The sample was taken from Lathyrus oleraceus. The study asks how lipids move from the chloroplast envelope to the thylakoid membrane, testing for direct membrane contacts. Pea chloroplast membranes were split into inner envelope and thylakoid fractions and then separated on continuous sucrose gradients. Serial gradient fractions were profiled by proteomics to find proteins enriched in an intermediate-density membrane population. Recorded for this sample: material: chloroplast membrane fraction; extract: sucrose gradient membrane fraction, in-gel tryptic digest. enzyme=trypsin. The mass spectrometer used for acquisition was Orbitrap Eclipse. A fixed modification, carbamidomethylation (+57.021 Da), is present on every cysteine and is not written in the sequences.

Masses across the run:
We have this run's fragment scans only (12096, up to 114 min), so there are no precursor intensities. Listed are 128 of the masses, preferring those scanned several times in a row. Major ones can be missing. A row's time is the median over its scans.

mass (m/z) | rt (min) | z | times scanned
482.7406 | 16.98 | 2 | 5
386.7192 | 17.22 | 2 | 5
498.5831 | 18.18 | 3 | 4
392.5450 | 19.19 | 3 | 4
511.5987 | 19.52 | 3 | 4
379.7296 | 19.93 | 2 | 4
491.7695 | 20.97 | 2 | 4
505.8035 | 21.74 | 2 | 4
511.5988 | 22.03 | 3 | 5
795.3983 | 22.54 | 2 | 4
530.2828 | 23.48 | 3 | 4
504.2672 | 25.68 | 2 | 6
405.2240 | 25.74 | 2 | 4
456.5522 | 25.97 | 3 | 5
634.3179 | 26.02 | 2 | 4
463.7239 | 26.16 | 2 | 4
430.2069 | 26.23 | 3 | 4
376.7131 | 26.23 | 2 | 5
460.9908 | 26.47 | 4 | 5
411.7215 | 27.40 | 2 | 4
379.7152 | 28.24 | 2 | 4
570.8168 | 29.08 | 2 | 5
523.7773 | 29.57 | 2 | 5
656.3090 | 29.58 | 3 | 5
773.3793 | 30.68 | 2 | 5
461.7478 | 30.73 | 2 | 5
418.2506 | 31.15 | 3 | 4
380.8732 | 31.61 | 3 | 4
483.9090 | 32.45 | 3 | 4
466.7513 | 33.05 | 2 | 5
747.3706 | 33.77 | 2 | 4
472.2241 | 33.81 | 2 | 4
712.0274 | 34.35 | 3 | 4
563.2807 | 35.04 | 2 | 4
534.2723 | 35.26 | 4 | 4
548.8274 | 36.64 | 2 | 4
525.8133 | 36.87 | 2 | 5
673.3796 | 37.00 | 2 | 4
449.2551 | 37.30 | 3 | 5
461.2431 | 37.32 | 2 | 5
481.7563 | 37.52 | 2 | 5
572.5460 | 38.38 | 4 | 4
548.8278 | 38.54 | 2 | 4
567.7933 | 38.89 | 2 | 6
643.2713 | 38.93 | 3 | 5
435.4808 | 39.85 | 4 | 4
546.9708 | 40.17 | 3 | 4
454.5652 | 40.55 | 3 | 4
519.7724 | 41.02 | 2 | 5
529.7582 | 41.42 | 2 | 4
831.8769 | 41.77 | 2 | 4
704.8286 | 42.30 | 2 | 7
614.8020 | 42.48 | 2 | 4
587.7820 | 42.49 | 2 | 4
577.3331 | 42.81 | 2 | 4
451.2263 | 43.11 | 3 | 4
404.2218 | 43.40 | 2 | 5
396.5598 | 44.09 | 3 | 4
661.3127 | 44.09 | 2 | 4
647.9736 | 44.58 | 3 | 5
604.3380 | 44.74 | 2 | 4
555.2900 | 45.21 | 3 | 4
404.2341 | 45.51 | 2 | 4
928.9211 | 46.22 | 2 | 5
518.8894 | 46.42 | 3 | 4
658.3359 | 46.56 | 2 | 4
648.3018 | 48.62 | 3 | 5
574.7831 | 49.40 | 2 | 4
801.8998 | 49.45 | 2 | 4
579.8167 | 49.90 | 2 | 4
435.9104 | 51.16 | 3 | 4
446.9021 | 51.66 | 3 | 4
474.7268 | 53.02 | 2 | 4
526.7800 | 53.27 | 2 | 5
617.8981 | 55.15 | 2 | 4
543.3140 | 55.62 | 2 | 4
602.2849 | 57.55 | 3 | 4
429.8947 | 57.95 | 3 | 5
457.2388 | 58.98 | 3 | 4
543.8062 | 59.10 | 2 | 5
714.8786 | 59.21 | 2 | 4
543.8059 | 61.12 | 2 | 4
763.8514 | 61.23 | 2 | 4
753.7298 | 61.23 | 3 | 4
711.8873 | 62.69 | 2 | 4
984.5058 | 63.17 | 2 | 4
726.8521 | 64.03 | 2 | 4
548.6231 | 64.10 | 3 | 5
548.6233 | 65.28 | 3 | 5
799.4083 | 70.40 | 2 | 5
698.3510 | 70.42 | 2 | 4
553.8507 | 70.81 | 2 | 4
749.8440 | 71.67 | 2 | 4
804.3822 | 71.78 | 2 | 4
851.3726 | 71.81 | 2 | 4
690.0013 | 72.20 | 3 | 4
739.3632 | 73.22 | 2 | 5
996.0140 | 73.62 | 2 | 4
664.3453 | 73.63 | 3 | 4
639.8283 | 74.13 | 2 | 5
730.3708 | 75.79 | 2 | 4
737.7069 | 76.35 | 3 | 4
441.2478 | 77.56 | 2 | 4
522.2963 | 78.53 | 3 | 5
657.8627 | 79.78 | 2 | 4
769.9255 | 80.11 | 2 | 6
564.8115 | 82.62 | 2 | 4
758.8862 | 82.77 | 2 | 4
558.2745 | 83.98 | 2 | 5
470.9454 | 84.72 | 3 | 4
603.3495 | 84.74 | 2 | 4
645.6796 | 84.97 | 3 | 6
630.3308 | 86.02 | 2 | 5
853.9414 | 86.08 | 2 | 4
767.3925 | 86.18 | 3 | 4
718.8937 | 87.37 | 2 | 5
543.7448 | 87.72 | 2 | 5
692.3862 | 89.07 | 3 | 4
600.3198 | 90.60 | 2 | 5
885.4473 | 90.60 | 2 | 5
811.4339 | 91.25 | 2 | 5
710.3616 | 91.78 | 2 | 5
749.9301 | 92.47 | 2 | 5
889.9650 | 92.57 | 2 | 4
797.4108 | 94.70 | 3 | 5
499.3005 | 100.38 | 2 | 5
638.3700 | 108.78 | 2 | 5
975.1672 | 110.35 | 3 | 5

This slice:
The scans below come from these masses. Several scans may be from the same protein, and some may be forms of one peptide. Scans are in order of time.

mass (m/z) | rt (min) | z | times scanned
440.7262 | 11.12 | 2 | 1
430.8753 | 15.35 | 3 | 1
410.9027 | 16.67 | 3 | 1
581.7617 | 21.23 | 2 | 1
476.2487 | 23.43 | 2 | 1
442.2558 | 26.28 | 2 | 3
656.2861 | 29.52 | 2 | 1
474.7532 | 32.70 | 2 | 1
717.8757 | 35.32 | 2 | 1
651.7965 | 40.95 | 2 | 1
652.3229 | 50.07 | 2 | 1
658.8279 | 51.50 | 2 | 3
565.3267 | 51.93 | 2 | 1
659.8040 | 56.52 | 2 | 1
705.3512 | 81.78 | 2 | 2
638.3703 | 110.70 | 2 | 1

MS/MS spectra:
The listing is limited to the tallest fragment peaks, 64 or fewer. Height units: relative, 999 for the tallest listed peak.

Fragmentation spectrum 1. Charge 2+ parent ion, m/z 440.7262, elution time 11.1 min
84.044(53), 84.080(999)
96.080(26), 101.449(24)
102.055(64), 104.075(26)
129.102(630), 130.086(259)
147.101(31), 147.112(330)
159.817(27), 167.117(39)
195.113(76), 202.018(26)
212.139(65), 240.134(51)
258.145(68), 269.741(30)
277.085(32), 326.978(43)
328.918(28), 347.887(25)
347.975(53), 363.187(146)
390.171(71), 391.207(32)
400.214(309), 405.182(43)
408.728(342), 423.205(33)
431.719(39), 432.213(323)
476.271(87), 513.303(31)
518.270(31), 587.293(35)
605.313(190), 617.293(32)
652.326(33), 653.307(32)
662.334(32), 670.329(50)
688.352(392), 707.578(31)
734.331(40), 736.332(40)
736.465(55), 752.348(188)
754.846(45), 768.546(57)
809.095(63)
Fragment matches:
84.044: immonium E-H2O
84.080: immonium K-NH3
102.055: immonium E
129.102: y1-H2O
130.086: y1-NH3
147.112: y1
212.139: b2-CH4SO
258.145: y2-H2O
363.187: y3
390.171: internal M(+15.99)EL
405.182: b3
408.728: precursor-CH4SO 2+
431.719: precursor-H2O 2+
432.213: precursor-NH3 2+
476.271: y4
605.313: y5
688.352: y6-CH4SO
734.331: b6
752.348: y6
Proposed sequence: KM(+15.99)ELSEK (high, 99%)
Protein: Protein TIC 22, chloroplastic (TIC22, Q9ZST9)

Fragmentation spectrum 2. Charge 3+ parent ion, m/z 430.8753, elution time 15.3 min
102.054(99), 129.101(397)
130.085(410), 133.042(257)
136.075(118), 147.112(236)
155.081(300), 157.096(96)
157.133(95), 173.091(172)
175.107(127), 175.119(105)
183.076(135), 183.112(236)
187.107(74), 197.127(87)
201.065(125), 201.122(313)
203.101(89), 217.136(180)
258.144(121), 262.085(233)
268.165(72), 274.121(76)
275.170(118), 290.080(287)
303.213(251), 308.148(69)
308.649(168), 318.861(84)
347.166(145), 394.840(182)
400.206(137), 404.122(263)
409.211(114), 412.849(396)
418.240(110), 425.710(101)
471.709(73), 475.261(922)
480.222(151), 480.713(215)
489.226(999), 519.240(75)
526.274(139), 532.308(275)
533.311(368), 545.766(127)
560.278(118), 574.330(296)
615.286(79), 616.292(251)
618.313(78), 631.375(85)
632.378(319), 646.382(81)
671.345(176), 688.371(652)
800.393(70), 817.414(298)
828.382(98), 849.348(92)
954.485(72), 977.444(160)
Fragment matches:
102.054: a1
129.101: y1-H2O
130.085: y1-NH3
133.042: immonium C(cam)
147.112: y1
157.096: internal VG
173.091: a2
183.076: b2-H2O
262.085: internal CE-CO
274.121: internal IC
290.080: internal CE
303.213: y2
400.206: y7-H2O 2+
404.122: internal CEN
409.211: y7 2+
418.240: y3
475.261: y4
480.222: y8-H2O 2+
480.713: y8-NH3 2+
489.226: y8 2+
545.766: y9 2+
574.330: y5
671.345: y6-NH3
688.371: y6
800.393: y7-NH3
817.414: y7
977.444: y8
Proposed sequence: EAICENVGDRK (high, 99%)
Protein: Ubiquitin thioesterase OTU (KIW84_012741, A0A9D5BIA3)

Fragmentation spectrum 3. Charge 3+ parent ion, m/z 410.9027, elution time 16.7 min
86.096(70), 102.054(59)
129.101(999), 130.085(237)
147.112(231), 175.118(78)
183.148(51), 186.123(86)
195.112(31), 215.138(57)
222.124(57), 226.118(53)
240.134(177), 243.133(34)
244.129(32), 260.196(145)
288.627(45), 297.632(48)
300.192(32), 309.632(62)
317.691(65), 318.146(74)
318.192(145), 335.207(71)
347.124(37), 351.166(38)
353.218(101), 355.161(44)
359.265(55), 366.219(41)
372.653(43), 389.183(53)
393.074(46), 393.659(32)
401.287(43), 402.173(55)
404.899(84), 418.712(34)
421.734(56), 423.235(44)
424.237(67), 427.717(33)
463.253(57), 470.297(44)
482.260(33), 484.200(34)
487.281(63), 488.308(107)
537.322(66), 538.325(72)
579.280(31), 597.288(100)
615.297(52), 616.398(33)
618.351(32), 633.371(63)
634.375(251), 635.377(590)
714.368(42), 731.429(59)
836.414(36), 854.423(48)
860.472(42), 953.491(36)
Fragment matches:
86.096: immonium L/I
102.054: a1
129.101: y1-H2O
130.085: y1-NH3
147.112: y1
240.134: b2-H2O
260.196: y2
300.192: y5-NH3 2+
353.218: b3-H2O
359.265: y3
366.219: y6 2+
404.899: precursor-H2O 3+
421.734: y7-H2O 2+
427.717: b7-H2O 2+
470.297: y4-H2O
482.260: b4-H2O
487.281: y8 2+
488.308: y4
597.288: b5-H2O
615.297: b5
616.398: y5
731.429: y6
854.423: b7-H2O
860.472: y7
953.491: b8-H2O
Proposed sequence: EKLEDKEVLK (high, 99%)
Protein: 30S ribosomal protein S31, chloroplastic (KIW84_076719, A0A9D4VYL0)

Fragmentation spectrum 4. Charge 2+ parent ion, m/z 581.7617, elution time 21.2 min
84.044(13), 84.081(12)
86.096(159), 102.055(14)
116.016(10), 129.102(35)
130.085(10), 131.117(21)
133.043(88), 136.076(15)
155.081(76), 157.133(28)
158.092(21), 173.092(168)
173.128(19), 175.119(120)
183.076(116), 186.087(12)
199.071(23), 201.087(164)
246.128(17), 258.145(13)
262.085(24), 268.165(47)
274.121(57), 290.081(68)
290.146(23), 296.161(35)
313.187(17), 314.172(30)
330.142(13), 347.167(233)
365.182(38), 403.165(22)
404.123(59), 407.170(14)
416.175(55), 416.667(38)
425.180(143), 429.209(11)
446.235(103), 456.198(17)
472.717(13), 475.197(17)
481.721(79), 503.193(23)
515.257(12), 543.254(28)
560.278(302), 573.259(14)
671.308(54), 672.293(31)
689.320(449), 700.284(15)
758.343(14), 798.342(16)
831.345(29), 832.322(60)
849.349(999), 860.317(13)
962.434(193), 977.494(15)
Compared with scan 2, this peptide measures about 128.10 Da lighter. Moved by the same mass: that scan's y2 to 175.119 (y1 here), y3 to 290.146 (y2 here), y4 to 347.167 (y3 here), y5 to 446.235 (y4 here), y6 to 560.278 (y5 here).
Fragment matches:
84.044: immonium E-H2O
86.096: immonium L/I
102.055: a1
133.043: immonium C(cam)
158.092: y1-NH3
173.092: a2
175.119: y1
183.076: b2-H2O
201.087: b2
246.128: internal IC-CO
262.085: internal CE-CO
274.121: internal IC
290.081: internal CE
290.146: y2
296.161: b3-H2O
314.172: b3
330.142: y3-NH3
347.167: y3
403.165: internal ICE
404.123: internal CEN
416.175: y7-H2O 2+
416.667: y7-NH3 2+
425.180: y7 2+
429.209: y4-NH3
446.235: y4
472.717: y8-H2O 2+
481.721: y8 2+
503.193: internal CENV
543.254: y5-NH3
560.278: y5
671.308: y6-H2O
672.293: y6-NH3
689.320: y6
798.342: b7-H2O
831.345: y7-H2O
832.322: y7-NH3
849.349: y7
962.434: y8
Proposed sequence: EAICENVGDR (high, 99%)
Protein: Ubiquitin thioesterase OTU (KIW84_012741, A0A9D5BIA3)

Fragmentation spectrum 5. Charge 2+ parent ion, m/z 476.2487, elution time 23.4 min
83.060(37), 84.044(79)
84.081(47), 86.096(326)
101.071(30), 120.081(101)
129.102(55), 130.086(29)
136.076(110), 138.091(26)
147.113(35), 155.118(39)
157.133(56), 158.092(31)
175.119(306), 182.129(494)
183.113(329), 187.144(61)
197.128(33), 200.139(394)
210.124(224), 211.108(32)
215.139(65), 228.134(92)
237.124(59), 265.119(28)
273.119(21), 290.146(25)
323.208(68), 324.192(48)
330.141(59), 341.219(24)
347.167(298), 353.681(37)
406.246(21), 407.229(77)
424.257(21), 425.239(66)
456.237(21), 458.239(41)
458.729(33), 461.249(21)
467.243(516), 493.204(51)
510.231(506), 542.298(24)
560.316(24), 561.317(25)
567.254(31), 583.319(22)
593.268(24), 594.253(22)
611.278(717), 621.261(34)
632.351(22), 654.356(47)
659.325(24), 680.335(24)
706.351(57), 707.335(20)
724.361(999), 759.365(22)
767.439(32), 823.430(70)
Fragment matches:
84.044: immonium Q-NH3
86.096: immonium L/I
101.071: a1
136.076: immonium Y
158.092: y1-NH3
175.119: y1
187.144: internal LT-CO
197.128: internal LT-H2O
200.139: a2
210.124: b2-H2O
211.108: b2-NH3
215.139: internal LT
228.134: b2
237.124: internal TY-CO
265.119: internal TY
273.119: y2-NH3
290.146: y2
323.208: b3-H2O
324.192: b3-NH3
330.141: y3-NH3
341.219: b3
347.167: y3
353.681: y6-H2O 2+
424.257: b4-H2O
425.239: b4-NH3
467.243: precursor-H2O 2+
493.204: y4-NH3
510.231: y4
593.268: y5-H2O
594.253: y5-NH3
611.278: y5
706.351: y6-H2O
707.335: y6-NH3
724.361: y6
759.365: b7-H2O
823.430: y7
Proposed sequence: QVLTYGDR (high, 99%)
Protein: Complex III subunit II (KIW84_070535, A0A9D4VI25)

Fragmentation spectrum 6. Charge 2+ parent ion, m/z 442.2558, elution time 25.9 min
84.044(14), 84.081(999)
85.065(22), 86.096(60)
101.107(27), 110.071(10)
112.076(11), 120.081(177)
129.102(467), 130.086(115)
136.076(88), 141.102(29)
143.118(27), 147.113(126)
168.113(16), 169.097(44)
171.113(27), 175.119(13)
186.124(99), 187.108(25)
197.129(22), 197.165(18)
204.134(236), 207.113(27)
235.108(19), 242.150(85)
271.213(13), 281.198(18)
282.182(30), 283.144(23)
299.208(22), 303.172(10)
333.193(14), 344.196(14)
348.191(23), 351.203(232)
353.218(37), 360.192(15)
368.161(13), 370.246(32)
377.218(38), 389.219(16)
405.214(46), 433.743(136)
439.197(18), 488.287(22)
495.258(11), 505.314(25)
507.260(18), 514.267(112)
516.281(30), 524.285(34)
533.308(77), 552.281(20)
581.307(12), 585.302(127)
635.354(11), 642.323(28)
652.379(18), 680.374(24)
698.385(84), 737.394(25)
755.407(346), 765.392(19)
Fragment matches:
84.081: immonium K-NH3
86.096: immonium L/I
101.107: a1
120.081: immonium F
129.102: y1-H2O
130.086: y1-NH3
136.076: immonium Y
143.118: internal GL-CO
147.113: y1
168.113: b2-H2O
169.097: b2-NH3
171.113: internal GL
186.124: b2
187.108: y2-NH3
204.134: y2
207.113: internal AY-CO
235.108: internal AY
242.150: internal GLA
271.213: a3
281.198: b3-H2O
282.182: b3-NH3
299.208: b3
333.193: y3-H2O
348.191: internal LAY
351.203: y3
353.218: b4-NH3
368.161: internal YFG
370.246: b4
405.214: internal GLAY
433.743: precursor-NH3 2+
439.197: internal AYFG
495.258: internal LAYF
505.314: a5
514.267: y4
516.281: b5-NH3
533.308: b5
585.302: y5
652.379: a6
680.374: b6
698.385: y6
737.394: b7
755.407: y7
Proposed sequence: KGLAYFGK (high, 99%)
Protein: ATP synthase subunit a, chloroplastic (KIW84_074080, A0A9D4VSS9)

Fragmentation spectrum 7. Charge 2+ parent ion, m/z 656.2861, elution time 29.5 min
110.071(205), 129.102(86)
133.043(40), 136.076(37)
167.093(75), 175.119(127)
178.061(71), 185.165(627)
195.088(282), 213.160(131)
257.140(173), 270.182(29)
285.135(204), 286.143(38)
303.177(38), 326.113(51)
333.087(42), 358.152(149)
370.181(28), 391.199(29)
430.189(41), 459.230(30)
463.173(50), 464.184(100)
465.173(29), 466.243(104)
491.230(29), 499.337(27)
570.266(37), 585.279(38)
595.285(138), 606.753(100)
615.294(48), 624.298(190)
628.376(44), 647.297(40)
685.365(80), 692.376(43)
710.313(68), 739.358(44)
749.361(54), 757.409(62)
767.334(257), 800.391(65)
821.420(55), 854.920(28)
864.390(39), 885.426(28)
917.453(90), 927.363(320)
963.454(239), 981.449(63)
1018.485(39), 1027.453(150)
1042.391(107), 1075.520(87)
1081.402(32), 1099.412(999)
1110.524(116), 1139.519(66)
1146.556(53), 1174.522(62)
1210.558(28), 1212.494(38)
Fragment matches:
133.043: immonium C(cam)
136.076: immonium Y
185.165: a2
213.160: b2
270.182: b3
286.143: internal IGD
303.177: y3
333.087: internal GDC
464.184: y8 2+
466.243: y4
595.285: y5
606.753: y11 2+
710.313: y6
767.334: y7
927.363: y8
1042.391: y9
1081.402: y10-H2O
1099.412: y10
1212.494: y11
Proposed sequence: VIGDCGDEYRGA (high, 99%)
Protein: NADP-dependent oxidoreductase domain-containing protein (KIW84_057180, A0A9D4X0A7)
Another precursor seems to contribute: GHYLNATAGTCEEM(+15.99)LKR [z=3] - y1 175.119, b2 195.088, b3 358.152, b5 585.279, y5 692.376, y6 821.420, b9 885.426, y7 981.449, y9 1139.519, y10 1210.558

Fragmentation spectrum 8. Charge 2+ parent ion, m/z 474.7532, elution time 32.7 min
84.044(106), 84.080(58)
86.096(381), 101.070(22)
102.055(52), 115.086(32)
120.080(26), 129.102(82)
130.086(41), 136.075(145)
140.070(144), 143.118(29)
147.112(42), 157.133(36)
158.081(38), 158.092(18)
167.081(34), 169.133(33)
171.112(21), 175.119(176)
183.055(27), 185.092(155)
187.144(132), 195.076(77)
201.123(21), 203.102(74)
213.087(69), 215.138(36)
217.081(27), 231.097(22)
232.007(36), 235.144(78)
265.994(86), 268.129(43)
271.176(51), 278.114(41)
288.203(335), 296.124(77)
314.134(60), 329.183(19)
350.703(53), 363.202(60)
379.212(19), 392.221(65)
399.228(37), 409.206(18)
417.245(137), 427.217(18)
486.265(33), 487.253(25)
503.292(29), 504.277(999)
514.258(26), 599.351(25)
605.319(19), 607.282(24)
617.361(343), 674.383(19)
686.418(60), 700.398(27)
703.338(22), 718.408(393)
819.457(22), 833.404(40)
Fragment matches:
84.044: immonium E-H2O
86.096: immonium L/I
102.055: a1
158.092: y1-NH3
175.119: y1
187.144: internal TL-CO
201.123: internal LS
203.102: a2
213.087: b2-H2O
215.138: internal TL
217.081: internal SE
231.097: b2
271.176: y2-NH3
288.203: y2
314.134: b3-H2O
350.703: y6-H2O 2+
417.245: y3
427.217: b4-H2O
486.265: y4-H2O
487.253: y4-NH3
504.277: y4
599.351: y5-H2O
617.361: y5
700.398: y6-H2O
718.408: y6
819.457: y7
Proposed sequence: ETTLSELR (high, 99%)
Protein: Divinyl chlorophyllide a 8-vinyl-reductase, chloroplastic (KIW84_015046, A0A9D5H074)

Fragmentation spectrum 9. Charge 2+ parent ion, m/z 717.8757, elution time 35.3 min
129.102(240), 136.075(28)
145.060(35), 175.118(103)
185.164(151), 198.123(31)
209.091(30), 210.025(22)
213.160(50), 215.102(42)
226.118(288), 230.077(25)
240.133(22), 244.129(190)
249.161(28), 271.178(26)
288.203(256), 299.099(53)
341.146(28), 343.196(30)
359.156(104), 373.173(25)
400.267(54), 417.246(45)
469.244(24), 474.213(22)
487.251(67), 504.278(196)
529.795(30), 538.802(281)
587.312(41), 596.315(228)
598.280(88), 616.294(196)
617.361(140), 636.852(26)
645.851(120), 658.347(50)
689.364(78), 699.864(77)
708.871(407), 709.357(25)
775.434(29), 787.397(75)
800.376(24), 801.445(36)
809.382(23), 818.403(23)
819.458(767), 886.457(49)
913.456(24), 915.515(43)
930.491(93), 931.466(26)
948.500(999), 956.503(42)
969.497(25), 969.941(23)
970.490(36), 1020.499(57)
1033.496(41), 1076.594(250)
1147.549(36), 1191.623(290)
Against scan 8, this peptide measures about 486.25 Da heavier. The peaks in common include that scan's y1, y2, y3, y4, y5 and y7.
Fragment matches:
145.060: b2
175.118: y1
215.102: internal VD
226.118: b3-H2O
244.129: b3
271.178: y2-NH3
288.203: y2
341.146: b4-H2O
343.196: internal VDK
359.156: b4
373.173: internal DKE
417.246: y3
469.244: b5-H2O
487.251: b5
504.278: y4
529.795: y9-H2O 2+
538.802: y9 2+
587.312: y10-H2O 2+
596.315: y10 2+
598.280: b6-H2O
616.294: b6
617.361: y5
645.851: y11 2+
689.364: y12 2+
708.871: precursor-H2O 2+
709.357: precursor-NH3 2+
800.376: b8-H2O
801.445: y7-H2O
819.458: y7
913.456: b9-H2O
930.491: y8-H2O
931.466: b9
948.500: y8
1076.594: y9
1147.549: b11
1191.623: y10
Proposed sequence: GSVDKETTLSELR (high, 99%)
Protein: Divinyl chlorophyllide a 8-vinyl-reductase, chloroplastic (KIW84_015046, A0A9D5H074)

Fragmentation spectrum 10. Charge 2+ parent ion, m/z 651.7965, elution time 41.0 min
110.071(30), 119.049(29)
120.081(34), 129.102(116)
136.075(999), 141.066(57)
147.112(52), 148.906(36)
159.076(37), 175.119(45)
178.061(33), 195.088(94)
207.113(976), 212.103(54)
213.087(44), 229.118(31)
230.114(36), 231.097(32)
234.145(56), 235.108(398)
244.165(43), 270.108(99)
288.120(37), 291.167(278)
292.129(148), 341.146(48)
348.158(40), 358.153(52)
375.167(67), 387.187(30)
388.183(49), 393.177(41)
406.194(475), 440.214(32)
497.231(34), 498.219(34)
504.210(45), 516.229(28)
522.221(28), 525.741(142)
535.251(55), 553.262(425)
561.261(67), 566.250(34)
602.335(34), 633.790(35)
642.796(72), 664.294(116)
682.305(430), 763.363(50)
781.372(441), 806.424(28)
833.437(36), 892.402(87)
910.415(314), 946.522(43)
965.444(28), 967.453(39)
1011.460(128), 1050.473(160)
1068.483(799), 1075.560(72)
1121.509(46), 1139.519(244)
Fragment matches: -
Proposed sequence: unknown

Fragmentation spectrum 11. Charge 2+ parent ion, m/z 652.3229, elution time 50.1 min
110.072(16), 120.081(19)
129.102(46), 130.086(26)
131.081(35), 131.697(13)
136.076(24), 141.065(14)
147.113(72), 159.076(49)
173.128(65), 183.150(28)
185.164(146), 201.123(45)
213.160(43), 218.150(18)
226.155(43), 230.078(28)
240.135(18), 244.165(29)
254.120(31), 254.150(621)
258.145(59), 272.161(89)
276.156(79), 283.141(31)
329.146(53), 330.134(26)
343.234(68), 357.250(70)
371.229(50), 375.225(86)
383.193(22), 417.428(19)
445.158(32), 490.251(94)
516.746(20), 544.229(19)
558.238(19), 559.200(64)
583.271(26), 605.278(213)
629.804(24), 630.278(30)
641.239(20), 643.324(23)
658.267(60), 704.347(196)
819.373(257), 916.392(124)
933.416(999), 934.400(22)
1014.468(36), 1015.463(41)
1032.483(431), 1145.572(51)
Fragment matches:
129.102: y1-H2O
130.086: y1-NH3
131.081: a2
141.065: b2-H2O
147.113: y1
159.076: b2
173.128: internal SL-CO
185.164: internal LV-CO
201.123: internal SL
213.160: internal LV
230.078: internal ND
244.165: a3
254.150: b3-H2O
258.145: y2-H2O
272.161: b3
276.156: y2
329.146: internal VND
343.234: a4
371.229: b4
375.225: y3
445.158: internal DVDD
490.251: y4
516.746: y9 2+
583.271: b6-NH3
605.278: y5
643.324: precursor-H2O 2+
704.347: y6
819.373: y7
916.392: y8-NH3
933.416: y8
1014.468: y9-H2O
1015.463: y9-NH3
1032.483: y9
1145.572: y10
Proposed sequence: ASLVNDVDDVEK (high, 99%)
Protein: inorganic diphosphatase (KIW84_015634, A0A9D5BRC8)

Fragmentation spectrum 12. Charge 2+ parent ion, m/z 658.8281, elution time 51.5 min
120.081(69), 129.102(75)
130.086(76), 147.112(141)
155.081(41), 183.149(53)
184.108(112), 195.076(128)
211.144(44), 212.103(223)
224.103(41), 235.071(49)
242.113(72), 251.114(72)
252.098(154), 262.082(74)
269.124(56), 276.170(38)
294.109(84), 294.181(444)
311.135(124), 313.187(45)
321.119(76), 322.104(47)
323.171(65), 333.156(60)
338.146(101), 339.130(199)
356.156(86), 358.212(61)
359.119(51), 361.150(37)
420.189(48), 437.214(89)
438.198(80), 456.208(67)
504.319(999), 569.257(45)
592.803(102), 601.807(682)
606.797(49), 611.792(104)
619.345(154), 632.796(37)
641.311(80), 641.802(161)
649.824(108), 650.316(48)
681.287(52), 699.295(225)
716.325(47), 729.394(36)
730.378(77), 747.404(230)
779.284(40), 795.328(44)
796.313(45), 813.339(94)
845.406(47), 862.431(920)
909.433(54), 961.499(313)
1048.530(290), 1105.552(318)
Fragment matches: -
Proposed sequence: unidentified

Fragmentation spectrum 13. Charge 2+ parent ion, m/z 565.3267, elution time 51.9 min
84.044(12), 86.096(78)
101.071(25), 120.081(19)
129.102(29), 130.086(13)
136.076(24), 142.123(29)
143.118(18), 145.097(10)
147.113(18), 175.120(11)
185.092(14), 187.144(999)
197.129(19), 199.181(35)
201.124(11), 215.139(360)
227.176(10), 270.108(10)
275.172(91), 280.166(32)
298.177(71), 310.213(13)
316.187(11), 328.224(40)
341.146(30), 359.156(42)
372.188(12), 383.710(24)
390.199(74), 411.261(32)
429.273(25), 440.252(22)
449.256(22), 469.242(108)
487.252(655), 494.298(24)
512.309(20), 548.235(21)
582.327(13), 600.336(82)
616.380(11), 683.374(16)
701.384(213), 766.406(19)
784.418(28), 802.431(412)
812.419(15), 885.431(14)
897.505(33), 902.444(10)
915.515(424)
Fragment matches:
86.096: immonium L/I
129.102: y1-H2O
130.086: y1-NH3
147.113: y1
187.144: a2
197.129: b2-H2O
199.181: internal II-CO
201.124: y2-NH3
215.139: b2
227.176: internal II
270.108: internal PN(+0.98)G
275.172: y3
298.177: internal ITT-H2O
310.213: b3-H2O
316.187: internal ITT
328.224: b3
341.146: internal PN(+0.98)GA
372.188: y4-H2O
390.199: y4
411.261: b4-H2O
429.273: b4
449.256: y9-H2O 2+
487.252: y5
512.309: b5-H2O
600.336: y6
683.374: y7-H2O
701.384: y7
784.418: y8-H2O
802.431: y8
897.505: y9-H2O
915.515: y9
Proposed sequence: TIITTLPN(+0.98)GAK (high, 99%)
Protein: Complex III subunit II (KIW84_070535, A0A9D4VI25)

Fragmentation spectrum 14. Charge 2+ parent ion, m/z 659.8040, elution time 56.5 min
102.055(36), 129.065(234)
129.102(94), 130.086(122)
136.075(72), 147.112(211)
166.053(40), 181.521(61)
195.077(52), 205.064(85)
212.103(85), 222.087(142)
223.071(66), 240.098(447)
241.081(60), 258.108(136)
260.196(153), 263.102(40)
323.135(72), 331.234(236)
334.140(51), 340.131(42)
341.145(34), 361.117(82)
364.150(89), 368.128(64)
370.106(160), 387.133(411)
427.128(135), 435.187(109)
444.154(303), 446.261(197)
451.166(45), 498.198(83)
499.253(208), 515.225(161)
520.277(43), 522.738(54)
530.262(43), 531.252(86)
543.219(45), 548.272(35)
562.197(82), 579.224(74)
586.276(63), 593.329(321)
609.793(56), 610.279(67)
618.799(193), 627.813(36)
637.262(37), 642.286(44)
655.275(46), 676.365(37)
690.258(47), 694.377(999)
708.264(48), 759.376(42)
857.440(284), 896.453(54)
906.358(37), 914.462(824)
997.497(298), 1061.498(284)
Fragment matches:
102.055: a1
129.102: y1-H2O
130.086: y1-NH3
136.075: immonium Y
147.112: y1
205.064: internal M(+15.99)G
240.098: b2-H2O
241.081: b2-NH3
258.108: b2
260.196: y2
263.102: internal FD
331.234: y3
334.140: internal FDA
341.145: b3-CH4SO
364.150: internal TFD
368.128: internal M(+15.99)GY
387.133: b3-H2O
435.187: internal TFDA
444.154: b4-H2O
446.261: y4
499.253: y9-CH4SO 2+
522.738: y9-NH3 2+
531.252: y9 2+
586.276: y10-H2O 2+
593.329: y5
676.365: y6-H2O
694.377: y6
708.264: b6-H2O
857.440: y7
896.453: y8-H2O
914.462: y8
997.497: y9-CH4SO
1061.498: y9
Proposed sequence: EQM(+15.99)GYTFDALK (high, 99%)
Protein: Complex III subunit II (KIW84_070535, A0A9D4VI25)

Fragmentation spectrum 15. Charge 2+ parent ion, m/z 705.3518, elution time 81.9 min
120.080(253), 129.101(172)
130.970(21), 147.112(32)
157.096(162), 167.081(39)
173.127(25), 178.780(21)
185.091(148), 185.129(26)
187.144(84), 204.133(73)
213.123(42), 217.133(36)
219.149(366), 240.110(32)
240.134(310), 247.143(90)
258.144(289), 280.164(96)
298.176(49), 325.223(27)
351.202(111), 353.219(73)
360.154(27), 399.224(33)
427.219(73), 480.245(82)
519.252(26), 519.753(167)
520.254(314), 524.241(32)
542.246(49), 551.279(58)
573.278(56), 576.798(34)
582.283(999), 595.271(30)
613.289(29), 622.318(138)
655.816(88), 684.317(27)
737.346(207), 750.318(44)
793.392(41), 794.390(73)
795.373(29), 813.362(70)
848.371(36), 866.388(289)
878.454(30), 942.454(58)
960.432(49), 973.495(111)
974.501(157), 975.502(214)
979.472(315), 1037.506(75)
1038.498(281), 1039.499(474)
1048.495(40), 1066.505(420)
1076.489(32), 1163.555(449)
Fragment matches:
120.080: immonium F
129.101: y1-H2O
147.112: y1
157.096: internal PS-CO
167.081: internal PS-H2O
185.091: internal PS
204.133: y2
219.149: a2
247.143: b2
280.164: internal PSL-H2O
298.176: internal PSL
351.202: y3
427.219: internal PSLE
480.245: y4
542.246: internal PSLED
551.279: y5
573.278: y11-H2O 2+
582.283: y11 2+
622.318: y6
655.816: y12 2+
737.346: y7
848.371: y8-H2O
866.388: y8
979.472: y9
1048.495: y10-H2O
1066.505: y10
1163.555: y11
Proposed sequence: VFPSLEDAAEFGK (high, 99%)
Protein: Divinyl chlorophyllide a 8-vinyl-reductase, chloroplastic (KIW84_015046, A0A9D5H074)

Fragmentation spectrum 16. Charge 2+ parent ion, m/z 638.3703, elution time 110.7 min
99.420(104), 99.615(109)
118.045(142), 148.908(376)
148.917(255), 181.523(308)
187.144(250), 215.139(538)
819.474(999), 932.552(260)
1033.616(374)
Fragment matches:
187.144: a2
215.139: b2
819.474: y7
Proposed sequence: TLLESPNFKVK (low, 60%)
Protein: DUF7705 domain-containing protein (KIW84_064335, A0A9D5AAY1), if the peptide is right

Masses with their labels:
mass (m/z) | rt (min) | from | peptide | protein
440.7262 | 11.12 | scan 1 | KM(+15.99)ELSEK | TIC22
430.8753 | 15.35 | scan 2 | EAICENVGDRK | Ubiquitin thioesterase OTU (A0A9D5BIA3)
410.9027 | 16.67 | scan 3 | EKLEDKEVLK | 30S ribosomal protein S31, chloroplastic (A0A9D4VYL0)
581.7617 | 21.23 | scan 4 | EAICENVGDR | Ubiquitin thioesterase OTU (A0A9D5BIA3)
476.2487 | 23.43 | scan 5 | QVLTYGDR | Complex III subunit II (A0A9D4VI25)
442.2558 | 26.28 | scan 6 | KGLAYFGK | ATP synthase subunit a, chloroplastic (A0A9D4VSS9)
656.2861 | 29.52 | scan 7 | VIGDCGDEYRGA | NADP-dependent oxidoreductase domain-containing protein (A0A9D4X0A7)
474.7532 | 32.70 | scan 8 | ETTLSELR | Divinyl chlorophyllide a 8-vinyl-reductase, chloroplastic (A0A9D5H074)
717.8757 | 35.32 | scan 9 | GSVDKETTLSELR | Divinyl chlorophyllide a 8-vinyl-reductase, chloroplastic (A0A9D5H074)
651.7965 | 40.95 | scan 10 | unknown | -
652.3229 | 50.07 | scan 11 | ASLVNDVDDVEK | inorganic diphosphatase (A0A9D5BRC8)
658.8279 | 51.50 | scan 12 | unknown | -
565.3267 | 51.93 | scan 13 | TIITTLPN(+0.98)GAK | Complex III subunit II (A0A9D4VI25)
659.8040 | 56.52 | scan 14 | EQM(+15.99)GYTFDALK | Complex III subunit II (A0A9D4VI25)
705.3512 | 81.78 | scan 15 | VFPSLEDAAEFGK | Divinyl chlorophyllide a 8-vinyl-reductase, chloroplastic (A0A9D5H074)
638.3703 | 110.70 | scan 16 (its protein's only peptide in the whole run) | TLLESPNFKVK (uncertain) | DUF7705 domain-containing protein (A0A9D5AAY1), if the peptide is right (rests on one peptide)

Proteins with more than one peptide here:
- Scans 2 and 4: 2 peptides of Ubiquitin thioesterase OTU (KIW84_012741, A0A9D5BIA3). These scans cover residues 166-176 of its 272 residues.
- Scans 5, 13 and 14: 3 peptides of Complex III subunit II (KIW84_070535, A0A9D4VI25). These scans cover residues 79-89, 158-168 and 447-454 of its 508 residues.
- Scans 8, 9 and 15: 3 peptides of Divinyl chlorophyllide a 8-vinyl-reductase, chloroplastic (KIW84_015046, A0A9D5H074). These scans cover residues 171-183 and 398-410 of its 477 residues.